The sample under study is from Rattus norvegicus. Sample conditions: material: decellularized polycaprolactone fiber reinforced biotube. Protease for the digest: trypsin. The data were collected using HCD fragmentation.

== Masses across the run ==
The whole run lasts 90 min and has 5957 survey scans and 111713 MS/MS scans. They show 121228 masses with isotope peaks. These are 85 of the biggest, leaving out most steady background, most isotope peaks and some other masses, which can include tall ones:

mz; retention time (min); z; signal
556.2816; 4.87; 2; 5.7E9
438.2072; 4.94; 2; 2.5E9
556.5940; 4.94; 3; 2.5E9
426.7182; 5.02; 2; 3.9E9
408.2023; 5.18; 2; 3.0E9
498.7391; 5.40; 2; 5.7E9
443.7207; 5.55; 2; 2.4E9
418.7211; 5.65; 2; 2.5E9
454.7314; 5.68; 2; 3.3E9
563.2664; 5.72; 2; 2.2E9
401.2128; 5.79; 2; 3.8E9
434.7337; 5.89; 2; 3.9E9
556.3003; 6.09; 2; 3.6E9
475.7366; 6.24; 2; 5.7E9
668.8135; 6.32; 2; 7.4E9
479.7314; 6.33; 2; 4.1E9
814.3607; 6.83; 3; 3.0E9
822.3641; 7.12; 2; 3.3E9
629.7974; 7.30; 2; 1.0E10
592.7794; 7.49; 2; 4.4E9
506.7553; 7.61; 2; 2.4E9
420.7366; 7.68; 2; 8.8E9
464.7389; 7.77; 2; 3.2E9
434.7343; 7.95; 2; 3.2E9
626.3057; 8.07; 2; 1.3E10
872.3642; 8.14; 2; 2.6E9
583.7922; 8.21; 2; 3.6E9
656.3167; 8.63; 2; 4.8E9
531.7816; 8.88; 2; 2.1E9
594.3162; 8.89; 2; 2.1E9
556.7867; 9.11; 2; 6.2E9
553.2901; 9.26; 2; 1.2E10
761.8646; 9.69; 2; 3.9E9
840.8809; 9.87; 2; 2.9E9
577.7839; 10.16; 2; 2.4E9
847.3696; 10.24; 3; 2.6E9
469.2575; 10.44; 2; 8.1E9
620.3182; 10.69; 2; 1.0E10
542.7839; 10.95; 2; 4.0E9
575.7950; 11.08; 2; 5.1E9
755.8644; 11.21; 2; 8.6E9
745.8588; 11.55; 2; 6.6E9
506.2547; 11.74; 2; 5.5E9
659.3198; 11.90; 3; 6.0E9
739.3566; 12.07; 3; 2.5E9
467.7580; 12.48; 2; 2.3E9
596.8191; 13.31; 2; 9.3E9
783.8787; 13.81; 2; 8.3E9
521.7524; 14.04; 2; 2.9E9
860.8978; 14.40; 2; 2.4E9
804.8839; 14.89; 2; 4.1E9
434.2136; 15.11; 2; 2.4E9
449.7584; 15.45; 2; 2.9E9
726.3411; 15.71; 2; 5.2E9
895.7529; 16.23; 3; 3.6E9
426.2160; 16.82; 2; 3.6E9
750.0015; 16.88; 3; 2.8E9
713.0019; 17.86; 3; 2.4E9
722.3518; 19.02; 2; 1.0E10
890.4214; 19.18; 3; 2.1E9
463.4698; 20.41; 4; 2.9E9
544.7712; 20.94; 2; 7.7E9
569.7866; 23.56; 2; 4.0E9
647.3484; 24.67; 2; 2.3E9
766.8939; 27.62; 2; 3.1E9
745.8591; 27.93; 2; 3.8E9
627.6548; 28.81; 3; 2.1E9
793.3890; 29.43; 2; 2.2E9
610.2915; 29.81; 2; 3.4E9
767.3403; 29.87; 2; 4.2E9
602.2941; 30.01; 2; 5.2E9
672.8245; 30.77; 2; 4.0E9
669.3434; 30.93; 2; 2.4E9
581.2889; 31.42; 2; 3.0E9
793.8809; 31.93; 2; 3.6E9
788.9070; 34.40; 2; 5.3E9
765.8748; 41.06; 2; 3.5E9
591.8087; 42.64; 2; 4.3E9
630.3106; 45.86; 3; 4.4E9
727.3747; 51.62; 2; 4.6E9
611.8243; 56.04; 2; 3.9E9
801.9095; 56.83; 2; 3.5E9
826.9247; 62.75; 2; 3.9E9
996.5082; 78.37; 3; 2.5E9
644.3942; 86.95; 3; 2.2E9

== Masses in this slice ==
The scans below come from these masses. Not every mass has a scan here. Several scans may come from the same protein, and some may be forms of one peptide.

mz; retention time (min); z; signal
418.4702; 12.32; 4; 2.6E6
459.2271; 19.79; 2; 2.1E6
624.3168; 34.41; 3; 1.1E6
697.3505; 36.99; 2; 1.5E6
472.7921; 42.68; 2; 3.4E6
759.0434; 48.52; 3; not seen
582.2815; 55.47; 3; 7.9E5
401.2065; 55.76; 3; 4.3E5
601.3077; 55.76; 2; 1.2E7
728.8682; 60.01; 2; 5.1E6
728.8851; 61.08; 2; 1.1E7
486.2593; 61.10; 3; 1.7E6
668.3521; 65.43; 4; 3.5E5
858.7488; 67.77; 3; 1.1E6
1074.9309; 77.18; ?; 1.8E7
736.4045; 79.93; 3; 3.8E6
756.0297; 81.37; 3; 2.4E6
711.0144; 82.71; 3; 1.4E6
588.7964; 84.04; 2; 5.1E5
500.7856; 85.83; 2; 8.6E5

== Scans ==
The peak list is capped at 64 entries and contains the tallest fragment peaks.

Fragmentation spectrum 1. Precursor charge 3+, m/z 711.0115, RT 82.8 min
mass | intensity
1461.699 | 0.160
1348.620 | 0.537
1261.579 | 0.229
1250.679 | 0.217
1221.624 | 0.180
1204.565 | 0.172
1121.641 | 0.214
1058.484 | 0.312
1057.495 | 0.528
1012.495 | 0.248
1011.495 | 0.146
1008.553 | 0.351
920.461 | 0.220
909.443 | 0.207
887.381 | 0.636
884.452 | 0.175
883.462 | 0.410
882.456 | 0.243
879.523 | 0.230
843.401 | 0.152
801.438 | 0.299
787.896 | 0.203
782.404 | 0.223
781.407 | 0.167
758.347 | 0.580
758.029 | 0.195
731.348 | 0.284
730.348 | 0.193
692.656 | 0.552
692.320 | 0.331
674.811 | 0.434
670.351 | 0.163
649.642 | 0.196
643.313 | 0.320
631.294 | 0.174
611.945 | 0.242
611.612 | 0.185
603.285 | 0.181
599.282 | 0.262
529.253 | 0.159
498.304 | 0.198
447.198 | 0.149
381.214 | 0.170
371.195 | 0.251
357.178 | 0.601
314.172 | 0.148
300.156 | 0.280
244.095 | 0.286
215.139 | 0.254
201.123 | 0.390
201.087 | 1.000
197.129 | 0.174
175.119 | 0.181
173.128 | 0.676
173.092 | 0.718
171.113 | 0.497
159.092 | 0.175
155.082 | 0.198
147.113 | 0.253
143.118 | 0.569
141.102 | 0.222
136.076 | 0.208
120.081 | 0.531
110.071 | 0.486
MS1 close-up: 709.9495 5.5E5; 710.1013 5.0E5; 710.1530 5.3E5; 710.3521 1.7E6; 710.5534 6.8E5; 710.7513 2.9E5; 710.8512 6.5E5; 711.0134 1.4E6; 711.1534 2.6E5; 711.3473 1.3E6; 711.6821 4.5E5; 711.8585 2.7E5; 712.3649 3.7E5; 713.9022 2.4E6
What it could be: {"AELDQLLSGFGLEDSANSHK": "firm, 99%"}
Protein: Tensin 3 (Tns3, A0A8I6A502)
Peak identities: immonium H at 110.07, immonium F at 120.08, internal-GL-CO at 143.12, y1+ at 147.11, internal-GL at 171.11, a2+ at 173.09, internal-LS-CO at 173.13, b2+ at 201.09, internal-LS at 201.12, internal-DQ at 244.10, internal-GLE at 300.16, b3+ at 314.17, internal-LDQ at 357.18, y10++ at 529.25, y12++ at 631.29, y6+ at 643.31, b6+ at 670.35, y13++ at 674.81, y14++ at 731.35, y7+ at 758.35, y15++ at 787.90, y16-NH3++ at 843.40, y8+ at 887.38, y17++ at 909.44, y10+ at 1057.50, y11+ at 1204.57, y12+ at 1261.58, y13+ at 1348.62, y14+ at 1461.70

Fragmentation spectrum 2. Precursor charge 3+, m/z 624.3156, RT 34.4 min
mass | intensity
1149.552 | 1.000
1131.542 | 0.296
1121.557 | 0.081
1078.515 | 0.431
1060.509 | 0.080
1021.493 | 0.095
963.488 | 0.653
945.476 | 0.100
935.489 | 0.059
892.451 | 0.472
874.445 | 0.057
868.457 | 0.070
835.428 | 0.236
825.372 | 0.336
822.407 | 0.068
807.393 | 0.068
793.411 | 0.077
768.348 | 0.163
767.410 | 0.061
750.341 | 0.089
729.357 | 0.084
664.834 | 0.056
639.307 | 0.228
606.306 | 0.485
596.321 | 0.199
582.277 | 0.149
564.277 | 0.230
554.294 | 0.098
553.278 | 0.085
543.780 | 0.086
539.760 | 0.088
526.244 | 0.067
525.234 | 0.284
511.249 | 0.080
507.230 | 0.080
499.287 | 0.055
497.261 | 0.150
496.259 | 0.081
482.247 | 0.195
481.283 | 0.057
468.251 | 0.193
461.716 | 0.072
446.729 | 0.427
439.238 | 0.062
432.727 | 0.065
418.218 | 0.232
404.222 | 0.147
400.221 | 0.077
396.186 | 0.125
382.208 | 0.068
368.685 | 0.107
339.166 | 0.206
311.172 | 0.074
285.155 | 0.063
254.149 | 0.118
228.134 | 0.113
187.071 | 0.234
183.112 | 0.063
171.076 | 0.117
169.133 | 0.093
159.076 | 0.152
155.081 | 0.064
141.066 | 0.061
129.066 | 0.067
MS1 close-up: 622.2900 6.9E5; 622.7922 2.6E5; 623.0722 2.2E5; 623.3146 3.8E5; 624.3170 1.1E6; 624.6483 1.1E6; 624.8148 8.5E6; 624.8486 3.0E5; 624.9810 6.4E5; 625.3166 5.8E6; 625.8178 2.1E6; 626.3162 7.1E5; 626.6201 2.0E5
What it could be: {"LNSVEMESLTGHQAVQK": "tentative, 45%"}
Protein: Tensin 3 (Tns3, A0A8I6A502), if the peptide is right
Peak identities: b2+ at 228.13, b5-NH3+ at 526.24, y12++ at 664.83, y13++ at 729.36, y7+ at 767.41, y15++ at 822.41, y8+ at 868.46

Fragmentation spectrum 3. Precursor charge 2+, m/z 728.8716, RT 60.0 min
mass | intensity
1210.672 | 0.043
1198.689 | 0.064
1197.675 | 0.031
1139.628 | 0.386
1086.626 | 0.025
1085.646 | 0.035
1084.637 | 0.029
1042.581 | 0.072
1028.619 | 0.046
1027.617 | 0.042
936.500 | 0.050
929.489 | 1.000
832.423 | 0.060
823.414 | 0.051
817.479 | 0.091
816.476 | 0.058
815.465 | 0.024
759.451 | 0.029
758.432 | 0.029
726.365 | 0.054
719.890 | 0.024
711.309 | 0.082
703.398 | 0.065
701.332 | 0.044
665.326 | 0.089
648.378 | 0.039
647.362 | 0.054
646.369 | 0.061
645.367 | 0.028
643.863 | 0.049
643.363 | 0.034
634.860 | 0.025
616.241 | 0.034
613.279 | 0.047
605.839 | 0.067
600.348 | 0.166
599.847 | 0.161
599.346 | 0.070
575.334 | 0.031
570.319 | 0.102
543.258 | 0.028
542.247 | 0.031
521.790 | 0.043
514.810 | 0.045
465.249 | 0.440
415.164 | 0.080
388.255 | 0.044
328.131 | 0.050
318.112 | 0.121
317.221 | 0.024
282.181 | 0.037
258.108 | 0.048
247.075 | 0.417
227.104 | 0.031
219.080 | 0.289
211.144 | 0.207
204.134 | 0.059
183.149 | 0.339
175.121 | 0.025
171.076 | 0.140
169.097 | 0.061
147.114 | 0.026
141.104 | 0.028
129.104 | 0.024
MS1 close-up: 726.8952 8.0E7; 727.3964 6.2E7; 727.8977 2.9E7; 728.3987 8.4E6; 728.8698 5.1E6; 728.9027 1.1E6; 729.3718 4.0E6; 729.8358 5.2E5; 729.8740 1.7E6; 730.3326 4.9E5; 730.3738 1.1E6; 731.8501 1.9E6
What it could be: {"DMAPLPESEVALGK": "firm, 99%"}
Protein: Microtubule-associated protein 4 (Map4, Q5M7W5)
Peak identities: y1-H2O+ at 129.10, internal-AP-CO at 141.10, y1+ at 147.11, internal-AP at 169.10, internal-PL-CO at 183.15, y2+ at 204.13, internal-PL at 211.14, a2+ at 219.08, internal-PE at 227.10, b2+ at 247.08, internal-APL at 282.18, y3+ at 317.22, b3+ at 318.11, y4+ at 388.26, b4+ at 415.16, y9++ at 465.25, y10++ at 521.79, internal-PESEV at 542.25, y11++ at 570.32, y6-NH3+ at 599.35, y12++ at 605.84, internal-PESEVA at 613.28, y7+ at 703.40, y9+ at 929.49, y10+ at 1042.58, y11+ at 1139.63, y12+ at 1210.67

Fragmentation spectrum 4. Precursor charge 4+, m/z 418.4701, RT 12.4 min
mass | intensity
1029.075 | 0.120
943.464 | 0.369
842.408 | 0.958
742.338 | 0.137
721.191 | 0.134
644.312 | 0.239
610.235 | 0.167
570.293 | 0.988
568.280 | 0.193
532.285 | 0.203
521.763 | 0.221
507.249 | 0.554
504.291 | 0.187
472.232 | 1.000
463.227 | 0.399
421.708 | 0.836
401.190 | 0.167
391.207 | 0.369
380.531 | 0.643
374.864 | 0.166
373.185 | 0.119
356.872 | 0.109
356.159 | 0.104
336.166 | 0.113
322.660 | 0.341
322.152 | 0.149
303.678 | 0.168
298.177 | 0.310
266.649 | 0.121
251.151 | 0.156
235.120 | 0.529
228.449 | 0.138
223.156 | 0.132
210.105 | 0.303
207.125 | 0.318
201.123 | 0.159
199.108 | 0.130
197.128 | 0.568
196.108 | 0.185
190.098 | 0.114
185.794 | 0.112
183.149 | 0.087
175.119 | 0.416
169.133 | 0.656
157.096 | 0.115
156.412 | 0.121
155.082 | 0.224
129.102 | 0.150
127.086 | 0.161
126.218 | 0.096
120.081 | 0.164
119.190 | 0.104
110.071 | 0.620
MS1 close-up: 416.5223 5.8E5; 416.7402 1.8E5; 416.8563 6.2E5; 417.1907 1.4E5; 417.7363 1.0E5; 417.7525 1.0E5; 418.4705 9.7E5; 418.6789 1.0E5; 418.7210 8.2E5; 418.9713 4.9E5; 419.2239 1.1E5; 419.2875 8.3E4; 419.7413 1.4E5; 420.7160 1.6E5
What it could be: {"PSPHIPVTPTHGTSSR": "firm, 99%"}
Protein: Tensin 3 (Tns3, A0A8I6A502)
Peak identities: immonium H at 110.07, a2+ at 157.10, internal-PV-CO at 169.13, y1+ at 175.12, internal-PV at 197.13, internal-TP at 199.11, internal-VT at 201.12, internal-PH-CO at 207.13, b4++ at 210.11, internal-HI-CO at 223.16, internal-PH at 235.12, internal-HI at 251.15, b5++ at 266.65, internal-PVT at 298.18, internal-SPH at 322.15, y6++ at 322.66, internal-PTH at 336.17, y7++ at 373.19, y11+++ at 380.53, b4-H2O+ at 401.19, y8++ at 421.71, y9-H2O++ at 463.23, y9++ at 472.23, a5+ at 504.29, y5+ at 507.25, y10++ at 521.76, b5+ at 532.29, y11++ at 570.29, y6+ at 644.31, y8+ at 842.41, y9+ at 943.46

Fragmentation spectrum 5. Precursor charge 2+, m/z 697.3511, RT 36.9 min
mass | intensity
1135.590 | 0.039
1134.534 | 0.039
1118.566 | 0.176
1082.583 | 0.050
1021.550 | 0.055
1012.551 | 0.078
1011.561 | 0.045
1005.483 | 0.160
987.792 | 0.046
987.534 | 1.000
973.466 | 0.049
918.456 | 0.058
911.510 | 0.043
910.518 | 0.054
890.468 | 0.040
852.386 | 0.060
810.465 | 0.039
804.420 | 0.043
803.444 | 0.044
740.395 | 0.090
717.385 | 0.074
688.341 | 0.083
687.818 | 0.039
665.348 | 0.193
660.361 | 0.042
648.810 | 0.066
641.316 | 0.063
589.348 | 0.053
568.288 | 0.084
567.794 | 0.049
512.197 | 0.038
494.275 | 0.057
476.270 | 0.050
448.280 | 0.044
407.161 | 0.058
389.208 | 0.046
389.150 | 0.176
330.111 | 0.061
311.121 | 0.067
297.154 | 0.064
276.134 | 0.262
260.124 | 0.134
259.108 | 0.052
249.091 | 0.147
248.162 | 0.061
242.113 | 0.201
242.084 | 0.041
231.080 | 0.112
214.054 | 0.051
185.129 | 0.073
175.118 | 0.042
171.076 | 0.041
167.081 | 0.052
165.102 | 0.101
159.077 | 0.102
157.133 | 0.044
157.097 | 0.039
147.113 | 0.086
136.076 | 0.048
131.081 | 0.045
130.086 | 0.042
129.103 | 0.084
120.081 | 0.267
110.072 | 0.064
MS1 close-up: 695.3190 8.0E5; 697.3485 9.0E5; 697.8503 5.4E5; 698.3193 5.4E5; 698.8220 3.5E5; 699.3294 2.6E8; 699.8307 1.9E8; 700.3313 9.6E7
What it could be: {"FQLSNSGPN(deam)STLK": "good, 95%"}
Protein: Extended synaptotagmin 2 (Esyt2, A0ABK0L8J3)
Peak identities: immonium F at 120.08, y1-H2O+ at 129.10, y1-NH3+ at 130.09, y1+ at 147.11, internal-SGP at 242.11, b2-NH3+ at 259.11, b2+ at 276.13, y4+ at 448.28, y6+ at 660.36, p-H2O++ at 688.34, y7+ at 717.39, y8+ at 804.42, y9+ at 918.46, y10+ at 1005.48, y11+ at 1118.57

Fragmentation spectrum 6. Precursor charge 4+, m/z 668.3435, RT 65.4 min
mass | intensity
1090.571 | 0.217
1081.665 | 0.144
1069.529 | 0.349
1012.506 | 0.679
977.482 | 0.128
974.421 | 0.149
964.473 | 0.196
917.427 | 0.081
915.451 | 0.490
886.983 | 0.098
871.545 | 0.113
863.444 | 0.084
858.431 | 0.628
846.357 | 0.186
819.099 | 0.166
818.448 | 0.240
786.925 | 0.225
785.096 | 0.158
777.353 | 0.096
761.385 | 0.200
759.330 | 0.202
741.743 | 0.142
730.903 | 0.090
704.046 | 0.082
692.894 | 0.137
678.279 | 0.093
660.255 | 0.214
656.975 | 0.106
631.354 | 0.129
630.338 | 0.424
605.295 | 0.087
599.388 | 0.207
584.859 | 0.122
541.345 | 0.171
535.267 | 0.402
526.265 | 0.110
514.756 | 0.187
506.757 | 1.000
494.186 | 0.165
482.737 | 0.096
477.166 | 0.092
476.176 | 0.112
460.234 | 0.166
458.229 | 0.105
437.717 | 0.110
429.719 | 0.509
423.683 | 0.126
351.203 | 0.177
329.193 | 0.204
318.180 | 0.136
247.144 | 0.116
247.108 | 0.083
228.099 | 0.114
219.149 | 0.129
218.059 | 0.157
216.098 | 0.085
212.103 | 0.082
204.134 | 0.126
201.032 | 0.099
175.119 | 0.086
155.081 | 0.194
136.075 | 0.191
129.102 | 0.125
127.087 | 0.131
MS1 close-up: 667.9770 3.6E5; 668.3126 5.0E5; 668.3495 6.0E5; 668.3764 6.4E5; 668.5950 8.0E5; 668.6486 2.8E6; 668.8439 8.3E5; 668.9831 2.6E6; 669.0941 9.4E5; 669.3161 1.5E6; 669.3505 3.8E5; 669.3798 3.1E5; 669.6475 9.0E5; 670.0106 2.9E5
What it could be: {"GC(cam)TEIISHTVGMSESPLGSKPTLLR": "good, 90%"}
Protein: Tensin 3 (Tns3, A0A8I6A502)
Peak identities: y1+ at 175.12, b2+ at 218.06, y10++ at 541.35, y11++ at 584.86, y5+ at 599.39, y13++ at 692.89, y20+++ at 704.05, y21+++ at 741.74, y15++ at 786.93, y23+++ at 818.45, y8+ at 871.55, y17++ at 886.98, y10+ at 1081.67

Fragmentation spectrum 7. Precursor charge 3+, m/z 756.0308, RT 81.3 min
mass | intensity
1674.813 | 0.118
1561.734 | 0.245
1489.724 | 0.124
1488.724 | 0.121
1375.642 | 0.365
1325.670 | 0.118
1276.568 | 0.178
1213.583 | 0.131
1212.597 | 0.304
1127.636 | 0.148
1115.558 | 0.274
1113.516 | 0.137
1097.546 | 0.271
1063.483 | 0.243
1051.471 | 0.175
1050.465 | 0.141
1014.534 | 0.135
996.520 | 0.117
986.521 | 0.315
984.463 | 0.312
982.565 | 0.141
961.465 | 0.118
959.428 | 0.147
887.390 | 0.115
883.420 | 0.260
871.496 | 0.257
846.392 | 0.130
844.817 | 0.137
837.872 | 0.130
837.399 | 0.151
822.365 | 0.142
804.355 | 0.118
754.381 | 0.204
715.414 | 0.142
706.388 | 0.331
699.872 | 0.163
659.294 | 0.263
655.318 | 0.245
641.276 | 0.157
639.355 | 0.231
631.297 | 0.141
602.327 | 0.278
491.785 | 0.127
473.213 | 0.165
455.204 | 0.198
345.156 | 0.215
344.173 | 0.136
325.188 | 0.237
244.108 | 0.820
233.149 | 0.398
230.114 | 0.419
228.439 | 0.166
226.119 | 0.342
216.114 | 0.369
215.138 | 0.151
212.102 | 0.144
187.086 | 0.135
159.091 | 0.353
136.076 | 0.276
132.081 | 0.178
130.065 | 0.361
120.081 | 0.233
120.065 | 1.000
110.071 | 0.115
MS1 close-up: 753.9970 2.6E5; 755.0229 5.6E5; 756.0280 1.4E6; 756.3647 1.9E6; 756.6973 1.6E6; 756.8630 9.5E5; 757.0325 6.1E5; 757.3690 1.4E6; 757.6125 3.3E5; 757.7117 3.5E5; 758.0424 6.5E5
What it could be: {"GWTQWYDLTEDGTRPQVIT": "firm, 99%"}
Protein: Extended synaptotagmin 2 (Esyt2, A0ABK0L8J3)
Peak identities: y1+ at 120.07, immonium Y at 136.08, immonium W at 159.09, internal-TQ-H2O at 212.10, y2-H2O+ at 215.14, a2+ at 216.11, internal-PQ at 226.12, internal-TQ at 230.11, y2+ at 233.15, b2+ at 244.11, internal-PQV at 325.19, b3+ at 345.16, b4-H2O+ at 455.20, b4+ at 473.21, a5+ at 631.30, b5-H2O+ at 641.28, b5+ at 659.29, y8+ at 871.50, b16-NH3++ at 959.43, y16++ at 961.47, y9+ at 986.52, b8+ at 1050.47, b8+ isotope at 1051.47, y10-H2O+ at 1097.55, y10+ at 1115.56

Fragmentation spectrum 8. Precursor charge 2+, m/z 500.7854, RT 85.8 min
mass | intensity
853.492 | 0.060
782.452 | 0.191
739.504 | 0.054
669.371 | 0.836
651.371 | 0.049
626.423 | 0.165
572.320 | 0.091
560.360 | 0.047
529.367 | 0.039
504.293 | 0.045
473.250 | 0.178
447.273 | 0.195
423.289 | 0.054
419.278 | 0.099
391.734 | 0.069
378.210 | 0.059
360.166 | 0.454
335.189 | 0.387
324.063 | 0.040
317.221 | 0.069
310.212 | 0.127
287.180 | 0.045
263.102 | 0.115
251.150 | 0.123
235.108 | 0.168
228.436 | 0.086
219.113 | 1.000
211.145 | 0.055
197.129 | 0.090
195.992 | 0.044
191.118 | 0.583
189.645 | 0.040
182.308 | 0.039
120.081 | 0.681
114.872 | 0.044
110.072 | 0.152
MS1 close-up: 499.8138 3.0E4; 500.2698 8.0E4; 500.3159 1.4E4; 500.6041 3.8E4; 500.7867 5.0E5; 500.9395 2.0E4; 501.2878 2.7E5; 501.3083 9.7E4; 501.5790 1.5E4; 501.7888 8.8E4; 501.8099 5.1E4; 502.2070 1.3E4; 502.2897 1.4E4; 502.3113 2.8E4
What it could be: {"FALPVLHGF": "firm, 99%"}
Protein: Phosphatidylinositol-3-phosphatase SAC1 (Sacm1l, Q9ES21)
Peak identities: immonium H at 110.07, immonium F at 120.08, a2+ at 191.12, internal-PV at 197.13, internal-LP at 211.15, b2+ at 219.11, internal-LH at 251.15, internal-LPV at 310.21, y6++ at 335.19, y3+ at 360.17, y7++ at 391.73, internal-PVLH at 447.27, y4+ at 473.25, internal-PVLHG at 504.29, y5+ at 572.32, y6+ at 669.37, y7+ at 782.45, y8+ at 853.49

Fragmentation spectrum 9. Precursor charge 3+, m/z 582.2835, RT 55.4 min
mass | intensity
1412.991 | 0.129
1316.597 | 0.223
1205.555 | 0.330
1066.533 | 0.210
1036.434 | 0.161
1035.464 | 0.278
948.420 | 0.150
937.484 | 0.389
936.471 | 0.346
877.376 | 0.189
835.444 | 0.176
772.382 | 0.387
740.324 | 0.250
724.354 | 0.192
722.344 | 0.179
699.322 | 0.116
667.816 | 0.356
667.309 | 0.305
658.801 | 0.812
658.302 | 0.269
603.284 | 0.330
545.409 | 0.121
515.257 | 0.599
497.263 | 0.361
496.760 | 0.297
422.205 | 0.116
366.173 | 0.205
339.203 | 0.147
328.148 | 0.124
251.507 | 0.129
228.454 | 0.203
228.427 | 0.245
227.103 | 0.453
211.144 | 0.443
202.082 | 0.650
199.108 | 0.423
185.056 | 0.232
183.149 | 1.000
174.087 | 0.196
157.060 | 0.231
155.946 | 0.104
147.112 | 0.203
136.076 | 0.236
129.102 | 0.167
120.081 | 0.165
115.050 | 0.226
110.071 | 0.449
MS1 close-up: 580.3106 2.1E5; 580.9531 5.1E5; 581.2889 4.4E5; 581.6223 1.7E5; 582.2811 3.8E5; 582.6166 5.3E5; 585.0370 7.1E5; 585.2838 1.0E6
What it could be: {"SNPIQGLSAHWDYEK": "firm, 99%"}
Protein: Cytochrome c oxidase subunit 4 isoform 2, mitochondrial (Cox4i2, Q91Y94)
Peak identities: immonium H at 110.07, y1-H2O+ at 129.10, immonium Y at 136.08, y1+ at 147.11, a2+ at 174.09, internal-PI-CO at 183.15, b2-NH3+ at 185.06, b2+ at 202.08, internal-PI at 211.14, internal-PIQ at 339.20, y13+++ at 515.26, y10++ at 603.28, y11-H2O++ at 658.30, y11-NH3++ at 658.80, y11++ at 667.31, y11++ isotope at 667.82, y5+ at 740.32, y13++ at 772.38, y6+ at 877.38, y7+ at 948.42, y8+ at 1035.46, y10+ at 1205.56, y11-NH3+ at 1316.60

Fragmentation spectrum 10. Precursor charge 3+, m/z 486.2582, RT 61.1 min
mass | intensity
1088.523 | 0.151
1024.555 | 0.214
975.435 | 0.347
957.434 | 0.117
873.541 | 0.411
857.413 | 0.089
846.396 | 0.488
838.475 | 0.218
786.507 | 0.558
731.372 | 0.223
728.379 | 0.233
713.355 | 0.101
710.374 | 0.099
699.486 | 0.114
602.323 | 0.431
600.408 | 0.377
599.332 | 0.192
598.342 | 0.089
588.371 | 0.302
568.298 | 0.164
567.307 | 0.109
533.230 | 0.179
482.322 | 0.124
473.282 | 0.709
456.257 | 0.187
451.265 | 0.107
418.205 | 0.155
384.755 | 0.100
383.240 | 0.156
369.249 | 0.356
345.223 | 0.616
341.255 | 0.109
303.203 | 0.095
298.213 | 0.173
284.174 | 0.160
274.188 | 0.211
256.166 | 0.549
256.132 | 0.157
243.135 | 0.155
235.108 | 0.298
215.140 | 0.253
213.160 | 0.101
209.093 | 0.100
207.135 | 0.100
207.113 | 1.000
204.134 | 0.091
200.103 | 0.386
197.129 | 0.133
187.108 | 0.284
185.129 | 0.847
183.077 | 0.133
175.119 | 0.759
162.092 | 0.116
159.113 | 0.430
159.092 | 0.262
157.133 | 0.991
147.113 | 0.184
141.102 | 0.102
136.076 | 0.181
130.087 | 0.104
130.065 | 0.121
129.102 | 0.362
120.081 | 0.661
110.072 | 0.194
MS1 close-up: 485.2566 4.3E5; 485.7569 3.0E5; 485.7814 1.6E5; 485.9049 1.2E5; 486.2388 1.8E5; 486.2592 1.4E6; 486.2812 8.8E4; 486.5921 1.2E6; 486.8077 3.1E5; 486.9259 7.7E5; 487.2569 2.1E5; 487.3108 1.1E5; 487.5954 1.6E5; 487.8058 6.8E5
What it could be: {"ALALLEDEEQAVR": "firm, 99%"}
Protein: Extended synaptotagmin 2 (Esyt2, A0ABK0L8J3)
Peak identities: a2+ at 157.13, y1+ at 175.12, b2+ at 185.13, internal-QA at 200.10, internal-LE-CO at 215.14, internal-LE at 243.14, b3+ at 256.17, y2+ at 274.19, internal-LAL at 298.21, a4+ at 341.26, y3+ at 345.22, b4+ at 369.25, y4-NH3+ at 456.26, y4+ at 473.28, y5+ at 602.32, y6-H2O+ at 713.36, y6+ at 731.37, y7+ at 846.40, y8-H2O+ at 957.43, y8+ at 975.44, y9+ at 1088.52

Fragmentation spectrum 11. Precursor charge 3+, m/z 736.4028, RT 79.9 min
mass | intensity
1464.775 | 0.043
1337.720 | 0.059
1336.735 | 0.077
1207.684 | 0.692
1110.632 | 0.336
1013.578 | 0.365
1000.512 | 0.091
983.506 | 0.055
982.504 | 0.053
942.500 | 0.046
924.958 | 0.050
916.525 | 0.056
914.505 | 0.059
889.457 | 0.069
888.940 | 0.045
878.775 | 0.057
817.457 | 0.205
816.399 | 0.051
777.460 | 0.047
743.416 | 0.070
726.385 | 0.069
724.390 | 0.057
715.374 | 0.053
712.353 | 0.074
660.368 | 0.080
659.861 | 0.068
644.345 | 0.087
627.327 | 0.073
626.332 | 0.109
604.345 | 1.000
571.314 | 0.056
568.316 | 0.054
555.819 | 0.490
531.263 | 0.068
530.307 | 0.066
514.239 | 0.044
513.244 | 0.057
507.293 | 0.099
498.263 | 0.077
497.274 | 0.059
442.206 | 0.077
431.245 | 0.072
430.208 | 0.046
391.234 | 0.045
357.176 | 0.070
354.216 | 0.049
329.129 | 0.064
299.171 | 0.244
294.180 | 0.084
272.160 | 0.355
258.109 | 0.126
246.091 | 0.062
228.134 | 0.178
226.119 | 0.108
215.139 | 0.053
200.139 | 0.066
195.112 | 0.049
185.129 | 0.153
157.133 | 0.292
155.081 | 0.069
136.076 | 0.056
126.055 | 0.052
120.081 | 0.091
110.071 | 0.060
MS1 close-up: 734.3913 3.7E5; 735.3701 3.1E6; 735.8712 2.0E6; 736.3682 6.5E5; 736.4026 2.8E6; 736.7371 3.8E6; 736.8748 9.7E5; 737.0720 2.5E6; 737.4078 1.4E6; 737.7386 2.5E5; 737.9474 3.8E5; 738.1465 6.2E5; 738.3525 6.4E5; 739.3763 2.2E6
What it could be: {"ALNMTLVQEPPPVSTVVHFK": "firm, 99%"}
Protein: Tensin 3 (Tns3, A0A8I6A502)
Peak identities: immonium H at 110.07, immonium F at 120.08, a2+ at 157.13, b2+ at 185.13, internal-PP at 195.11, internal-LN-CO at 200.14, internal-TL at 215.14, internal-LN at 228.13, internal-NM at 246.09, internal-QE at 258.11, y2+ at 294.18, b3+ at 299.17, internal-VQE at 357.18, internal-PPPV at 391.23, b4+ at 430.21, y3+ at 431.25, y9++ at 507.29, b5-H2O+ at 513.24, b5-NH3+ at 514.24, y4+ at 530.31, b5+ at 531.26, y10++ at 555.82, y11++ at 604.35, b6-H2O+ at 626.33, b6+ at 644.35, y12-H2O++ at 659.86, y12-H2O++ isotope at 660.37, y13-NH3++ at 724.39, b7-NH3+ at 726.39, b7+ at 743.42, y7+ at 817.46, y8+ at 916.53, b9-H2O+ at 982.50, b9-H2O+ isotope at 983.51, b9+ at 1000.51, y9+ at 1013.58, y10+ at 1110.63, y11+ at 1207.68, y12+ at 1336.74, y13+ at 1464.78

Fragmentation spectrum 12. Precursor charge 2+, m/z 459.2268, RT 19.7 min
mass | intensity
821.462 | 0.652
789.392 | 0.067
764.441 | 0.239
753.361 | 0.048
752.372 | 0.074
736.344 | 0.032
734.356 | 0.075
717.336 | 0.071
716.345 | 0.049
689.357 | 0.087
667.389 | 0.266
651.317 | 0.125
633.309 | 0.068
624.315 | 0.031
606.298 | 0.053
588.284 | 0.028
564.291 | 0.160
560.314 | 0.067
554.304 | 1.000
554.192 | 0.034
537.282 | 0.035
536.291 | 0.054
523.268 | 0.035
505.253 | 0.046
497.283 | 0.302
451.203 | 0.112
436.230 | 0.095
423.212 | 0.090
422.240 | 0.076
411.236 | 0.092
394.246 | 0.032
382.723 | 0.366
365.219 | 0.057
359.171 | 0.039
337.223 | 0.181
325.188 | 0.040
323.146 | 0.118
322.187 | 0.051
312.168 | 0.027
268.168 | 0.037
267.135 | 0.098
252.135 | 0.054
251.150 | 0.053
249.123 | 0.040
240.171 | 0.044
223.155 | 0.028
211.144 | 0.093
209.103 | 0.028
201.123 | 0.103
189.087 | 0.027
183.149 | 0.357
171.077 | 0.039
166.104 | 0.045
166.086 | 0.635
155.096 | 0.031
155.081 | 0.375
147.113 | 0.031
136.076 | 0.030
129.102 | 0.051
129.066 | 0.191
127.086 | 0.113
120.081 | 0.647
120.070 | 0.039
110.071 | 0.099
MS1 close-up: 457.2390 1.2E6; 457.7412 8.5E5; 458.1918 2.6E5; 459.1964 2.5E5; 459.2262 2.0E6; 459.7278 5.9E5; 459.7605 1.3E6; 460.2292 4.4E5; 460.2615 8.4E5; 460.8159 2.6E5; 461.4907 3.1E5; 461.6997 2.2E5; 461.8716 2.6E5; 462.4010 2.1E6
What it could be: {"GANAHLSTF": "firm, 98%"}
Protein: Extended synaptotagmin 2 (Esyt2, A0ABK0L8J3)
Peak identities: immonium H at 110.07, immonium F at 120.08, b2+ at 129.07, y1+ at 166.09, y2-H2O+ at 249.12, y2+ at 267.14, internal-AHL at 322.19, internal-NAH at 323.15, a5+ at 423.21, internal-NAHL at 436.23, b5+ at 451.20, a6+ at 536.29, b6+ at 564.29, b7-H2O+ at 633.31, b7+ at 651.32, b8-H2O+ at 734.36, b8+ at 752.37, y7+ at 789.39

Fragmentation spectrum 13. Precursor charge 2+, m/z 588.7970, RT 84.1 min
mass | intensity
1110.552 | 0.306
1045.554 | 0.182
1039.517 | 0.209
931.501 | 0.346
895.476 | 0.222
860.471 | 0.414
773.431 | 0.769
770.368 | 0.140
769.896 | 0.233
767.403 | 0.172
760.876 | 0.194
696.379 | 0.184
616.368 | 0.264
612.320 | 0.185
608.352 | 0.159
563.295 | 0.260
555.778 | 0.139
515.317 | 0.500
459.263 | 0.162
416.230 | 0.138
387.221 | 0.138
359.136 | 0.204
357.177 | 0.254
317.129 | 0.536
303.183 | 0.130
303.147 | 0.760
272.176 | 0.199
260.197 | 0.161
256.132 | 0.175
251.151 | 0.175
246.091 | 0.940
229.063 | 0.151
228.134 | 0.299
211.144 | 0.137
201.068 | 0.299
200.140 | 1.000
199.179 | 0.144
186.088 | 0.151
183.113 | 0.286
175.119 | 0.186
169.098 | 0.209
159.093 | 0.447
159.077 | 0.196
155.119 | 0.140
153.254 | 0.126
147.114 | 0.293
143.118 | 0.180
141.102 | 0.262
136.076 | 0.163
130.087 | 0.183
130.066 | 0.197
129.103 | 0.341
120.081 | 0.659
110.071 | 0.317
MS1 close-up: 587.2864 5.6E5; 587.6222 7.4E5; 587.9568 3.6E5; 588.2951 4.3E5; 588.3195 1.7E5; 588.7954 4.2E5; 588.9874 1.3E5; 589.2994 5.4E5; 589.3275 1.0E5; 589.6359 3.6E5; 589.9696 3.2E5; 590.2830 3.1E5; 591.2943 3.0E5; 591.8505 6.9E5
What it could be: {"MNASPLFLHF": "firm, 99%"}
Protein: Tensin 3 (Tns3, A0A8I6A502)
Peak identities: immonium H at 110.07, immonium F at 120.08, b2-NH3+ at 229.06, b2+ at 246.09, y2+ at 303.15, b3+ at 317.13, y6++ at 387.22, y3+ at 416.23, y4+ at 563.30, internal-PLFLH at 608.35, y6+ at 773.43, y7+ at 860.47, y8+ at 931.50, y9+ at 1045.55

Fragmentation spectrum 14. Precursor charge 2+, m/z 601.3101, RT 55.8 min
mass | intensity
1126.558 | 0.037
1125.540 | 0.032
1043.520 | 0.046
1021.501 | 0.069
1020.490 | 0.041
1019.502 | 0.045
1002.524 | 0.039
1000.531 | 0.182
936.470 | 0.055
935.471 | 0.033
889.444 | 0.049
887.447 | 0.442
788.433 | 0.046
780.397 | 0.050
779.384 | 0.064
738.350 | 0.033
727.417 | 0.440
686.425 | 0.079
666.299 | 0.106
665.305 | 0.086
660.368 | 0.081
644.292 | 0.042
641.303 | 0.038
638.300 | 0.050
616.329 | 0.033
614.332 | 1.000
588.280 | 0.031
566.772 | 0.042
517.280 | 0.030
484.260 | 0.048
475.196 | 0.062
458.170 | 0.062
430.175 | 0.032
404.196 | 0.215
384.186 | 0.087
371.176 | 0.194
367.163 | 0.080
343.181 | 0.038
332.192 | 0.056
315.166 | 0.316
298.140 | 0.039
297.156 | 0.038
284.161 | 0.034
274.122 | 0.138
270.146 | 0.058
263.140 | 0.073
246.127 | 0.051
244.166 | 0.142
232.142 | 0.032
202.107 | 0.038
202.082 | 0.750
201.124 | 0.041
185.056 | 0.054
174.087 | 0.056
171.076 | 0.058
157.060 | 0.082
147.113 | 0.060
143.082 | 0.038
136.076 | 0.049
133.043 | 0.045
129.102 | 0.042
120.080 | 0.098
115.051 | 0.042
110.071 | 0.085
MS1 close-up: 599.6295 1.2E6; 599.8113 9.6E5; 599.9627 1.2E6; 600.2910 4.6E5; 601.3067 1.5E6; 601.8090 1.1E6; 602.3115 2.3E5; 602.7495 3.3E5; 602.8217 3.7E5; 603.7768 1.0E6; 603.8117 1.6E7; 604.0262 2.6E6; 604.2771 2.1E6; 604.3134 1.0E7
What it could be: {"SNLC(cam)LPIC(cam)PK": "good, 90%"}
Protein: RCG59507 (Ly6c, A0A0G2K4Z4)
Peak identities: y1-H2O+ at 129.10, immonium C(cam) at 133.04, y1+ at 147.11, a2+ at 174.09, b2-NH3+ at 185.06, b2+ at 202.08, y2+ at 244.17, internal-LC(cam)-CO at 246.13, internal-LC(cam) at 274.12, b3-H2O+ at 297.16, b3-NH3+ at 298.14, b3+ at 315.17, internal-C(cam)LP at 371.18, y3+ at 404.20, b4-NH3+ at 458.17, b4+ at 475.20, internal-LC(cam)LP at 484.26, y4+ at 517.28, b5+ at 588.28, y5+ at 614.33, y6+ at 727.42, y7+ at 887.45, y8+ at 1000.53

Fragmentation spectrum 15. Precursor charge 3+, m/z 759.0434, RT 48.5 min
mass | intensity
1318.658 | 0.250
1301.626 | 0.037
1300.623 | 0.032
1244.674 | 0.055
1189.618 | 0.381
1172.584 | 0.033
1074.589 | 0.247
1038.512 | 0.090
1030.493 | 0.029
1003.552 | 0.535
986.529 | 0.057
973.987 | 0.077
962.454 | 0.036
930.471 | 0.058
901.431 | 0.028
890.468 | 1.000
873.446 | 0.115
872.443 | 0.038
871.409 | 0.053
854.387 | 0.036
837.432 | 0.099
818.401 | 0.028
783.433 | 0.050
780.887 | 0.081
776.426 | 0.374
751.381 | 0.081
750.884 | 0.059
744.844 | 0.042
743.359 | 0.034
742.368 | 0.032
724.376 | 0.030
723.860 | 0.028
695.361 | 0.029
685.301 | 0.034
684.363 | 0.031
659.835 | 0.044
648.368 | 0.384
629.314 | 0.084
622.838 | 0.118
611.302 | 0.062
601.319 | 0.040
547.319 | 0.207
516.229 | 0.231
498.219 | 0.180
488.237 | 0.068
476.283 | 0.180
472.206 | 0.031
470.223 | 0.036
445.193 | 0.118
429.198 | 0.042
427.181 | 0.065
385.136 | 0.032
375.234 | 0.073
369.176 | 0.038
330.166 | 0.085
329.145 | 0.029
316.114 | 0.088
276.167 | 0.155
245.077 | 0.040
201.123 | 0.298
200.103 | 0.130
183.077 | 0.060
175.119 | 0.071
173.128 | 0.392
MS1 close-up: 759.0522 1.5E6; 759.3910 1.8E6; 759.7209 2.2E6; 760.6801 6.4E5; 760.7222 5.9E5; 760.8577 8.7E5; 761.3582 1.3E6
What it could be: {"AQESWLNSDPQHVVVIHC(cam)R": "good, 90%"}
Protein: Tensin 3 (Tns3, A0A8I6A502)
Peak identities: y1+ at 175.12, b2-NH3+ at 183.08, b2+ at 200.10, b3+ at 329.15, y3+ at 472.21, y10++ at 622.84, y5+ at 684.36, y12++ at 723.86, y13++ at 780.89, y6+ at 783.43, y14++ at 837.43, y15++ at 930.47, y16++ at 973.99, y17++ at 1038.51, y10+ at 1244.67
Likely co-fragmented peptide: SLEDALNQTATVTR [z=2] - b2+ at 201.12, y2+ at 276.17, b3+ at 330.17, y3+ at 375.23, b4+ at 445.19, y4+ at 476.28, b5+ at 516.23, y5+ at 547.32, b6+ at 629.31, y6+ at 648.37, b7+ at 743.36, y7+ at 776.43, y8+ at 890.47, y9+ at 1003.55, y10+ at 1074.59, y11+ at 1189.62, y12+ at 1318.66

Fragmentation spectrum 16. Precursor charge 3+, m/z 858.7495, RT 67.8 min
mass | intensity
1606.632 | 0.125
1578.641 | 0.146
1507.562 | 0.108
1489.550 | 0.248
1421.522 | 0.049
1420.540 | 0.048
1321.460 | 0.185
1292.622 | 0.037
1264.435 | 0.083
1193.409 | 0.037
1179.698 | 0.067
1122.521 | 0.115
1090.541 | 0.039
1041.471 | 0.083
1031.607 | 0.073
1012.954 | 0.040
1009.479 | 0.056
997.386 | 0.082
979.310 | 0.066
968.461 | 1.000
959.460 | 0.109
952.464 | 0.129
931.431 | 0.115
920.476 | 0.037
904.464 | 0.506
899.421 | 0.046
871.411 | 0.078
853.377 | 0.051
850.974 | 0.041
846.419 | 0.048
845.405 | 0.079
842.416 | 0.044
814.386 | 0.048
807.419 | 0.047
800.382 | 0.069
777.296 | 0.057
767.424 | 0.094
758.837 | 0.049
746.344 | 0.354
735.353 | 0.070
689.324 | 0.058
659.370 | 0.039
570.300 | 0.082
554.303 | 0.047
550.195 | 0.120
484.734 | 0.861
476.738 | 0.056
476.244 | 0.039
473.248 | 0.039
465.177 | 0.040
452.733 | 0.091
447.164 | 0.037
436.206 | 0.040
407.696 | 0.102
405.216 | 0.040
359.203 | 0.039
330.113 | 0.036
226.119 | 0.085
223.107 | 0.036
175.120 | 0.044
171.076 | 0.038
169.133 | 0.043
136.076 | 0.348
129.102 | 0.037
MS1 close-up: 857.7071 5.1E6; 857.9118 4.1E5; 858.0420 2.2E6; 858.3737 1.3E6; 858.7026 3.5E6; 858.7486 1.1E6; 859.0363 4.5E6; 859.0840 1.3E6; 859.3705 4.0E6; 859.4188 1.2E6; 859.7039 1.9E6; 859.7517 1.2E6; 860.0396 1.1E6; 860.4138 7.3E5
What it could be: {"LYQAMQPVYTSGIYNVGSENPSR": "firm, 99%"}
Protein: Tensin 3 (Tns3, A0A8I6A502)
Peak identities: immonium Y at 136.08, y1+ at 175.12, y3+ at 359.20, b3+ at 405.22, y4+ at 473.25, b4+ at 476.24, y6+ at 689.32, b6+ at 735.35, y7+ at 746.34, b7-H2O+ at 814.39, y8+ at 845.41, y9+ at 959.46, y19-NH3++ at 1041.47, y10+ at 1122.52, y12+ at 1292.62

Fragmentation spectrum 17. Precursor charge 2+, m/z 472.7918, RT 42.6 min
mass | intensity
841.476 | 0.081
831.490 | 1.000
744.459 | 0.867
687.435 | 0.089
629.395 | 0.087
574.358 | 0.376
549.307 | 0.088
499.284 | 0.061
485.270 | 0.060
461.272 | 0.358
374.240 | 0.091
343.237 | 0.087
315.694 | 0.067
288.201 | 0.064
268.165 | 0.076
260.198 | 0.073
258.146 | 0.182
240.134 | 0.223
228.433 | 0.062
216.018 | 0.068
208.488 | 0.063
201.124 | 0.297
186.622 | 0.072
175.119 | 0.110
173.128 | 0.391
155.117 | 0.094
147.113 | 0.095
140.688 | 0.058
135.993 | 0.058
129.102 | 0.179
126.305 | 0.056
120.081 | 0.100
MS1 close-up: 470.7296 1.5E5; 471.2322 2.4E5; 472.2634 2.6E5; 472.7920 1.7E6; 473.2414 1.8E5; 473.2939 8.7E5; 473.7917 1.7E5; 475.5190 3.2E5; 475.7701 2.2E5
What it could be: {"LSGLLSGAVK": "firm, 99%"}
Protein: Tensin 3 (Tns3, A0A8I6A502)
Peak identities: y1-H2O+ at 129.10, y1+ at 147.11, a2+ at 173.13, b2+ at 201.12, b3-H2O+ at 240.13, b3+ at 258.15, y4+ at 374.24, y5+ at 461.27, y6+ at 574.36, y7+ at 687.44, y8+ at 744.46, y9+ at 831.49

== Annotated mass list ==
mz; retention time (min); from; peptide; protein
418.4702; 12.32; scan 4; PSPHIPVTPTHGTSSR; Tns3
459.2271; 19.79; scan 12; GANAHLSTF; Esyt2
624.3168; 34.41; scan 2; LNSVEMESLTGHQAVQK (only a guess); Tns3, if the peptide is right
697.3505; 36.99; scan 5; FQLSNSGPN(deam)STLK; Esyt2
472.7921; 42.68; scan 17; LSGLLSGAVK; Tns3
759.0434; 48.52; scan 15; AQESWLNSDPQHVVVIHC(cam)R; Tns3
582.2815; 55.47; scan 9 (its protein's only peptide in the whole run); SNPIQGLSAHWDYEK; Cox4i2 (rests on one peptide)
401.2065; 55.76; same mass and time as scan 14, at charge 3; SNLC(cam)LPIC(cam)PK; Ly6c
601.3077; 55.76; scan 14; SNLC(cam)LPIC(cam)PK; Ly6c
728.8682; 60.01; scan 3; DMAPLPESEVALGK; Map4
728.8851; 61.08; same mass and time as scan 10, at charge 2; ALALLEDEEQAVR; Esyt2
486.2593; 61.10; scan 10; ALALLEDEEQAVR; Esyt2
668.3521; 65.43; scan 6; GC(cam)TEIISHTVGMSESPLGSKPTLLR; Tns3
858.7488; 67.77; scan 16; LYQAMQPVYTSGIYNVGSENPSR; Tns3
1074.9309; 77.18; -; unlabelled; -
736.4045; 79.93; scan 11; ALNMTLVQEPPPVSTVVHFK; Tns3
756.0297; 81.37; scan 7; GWTQWYDLTEDGTRPQVIT; Esyt2
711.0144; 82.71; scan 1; AELDQLLSGFGLEDSANSHK; Tns3
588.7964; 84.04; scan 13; MNASPLFLHF; Tns3
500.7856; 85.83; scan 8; FALPVLHGF; Sacm1l

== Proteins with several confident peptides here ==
- Scans 1, 4, 6, 11, 13, 15, 16 and 17: 8 peptides of Tensin 3 (Tns3, A0A8I6A502). These scans cover residues 241-259, 314-333, 354-376, 574-593, 776-791, 1035-1059 and 1483-1502 of its 1595 residues. Scan 2 may belong here too.
- Scans 5, 7, 10 and 12: 4 peptides of Extended synaptotagmin 2 (Esyt2, A0ABK0L8J3). These scans cover residues 87-99, 151-159, 614-626 and 882-900 of its 900 residues.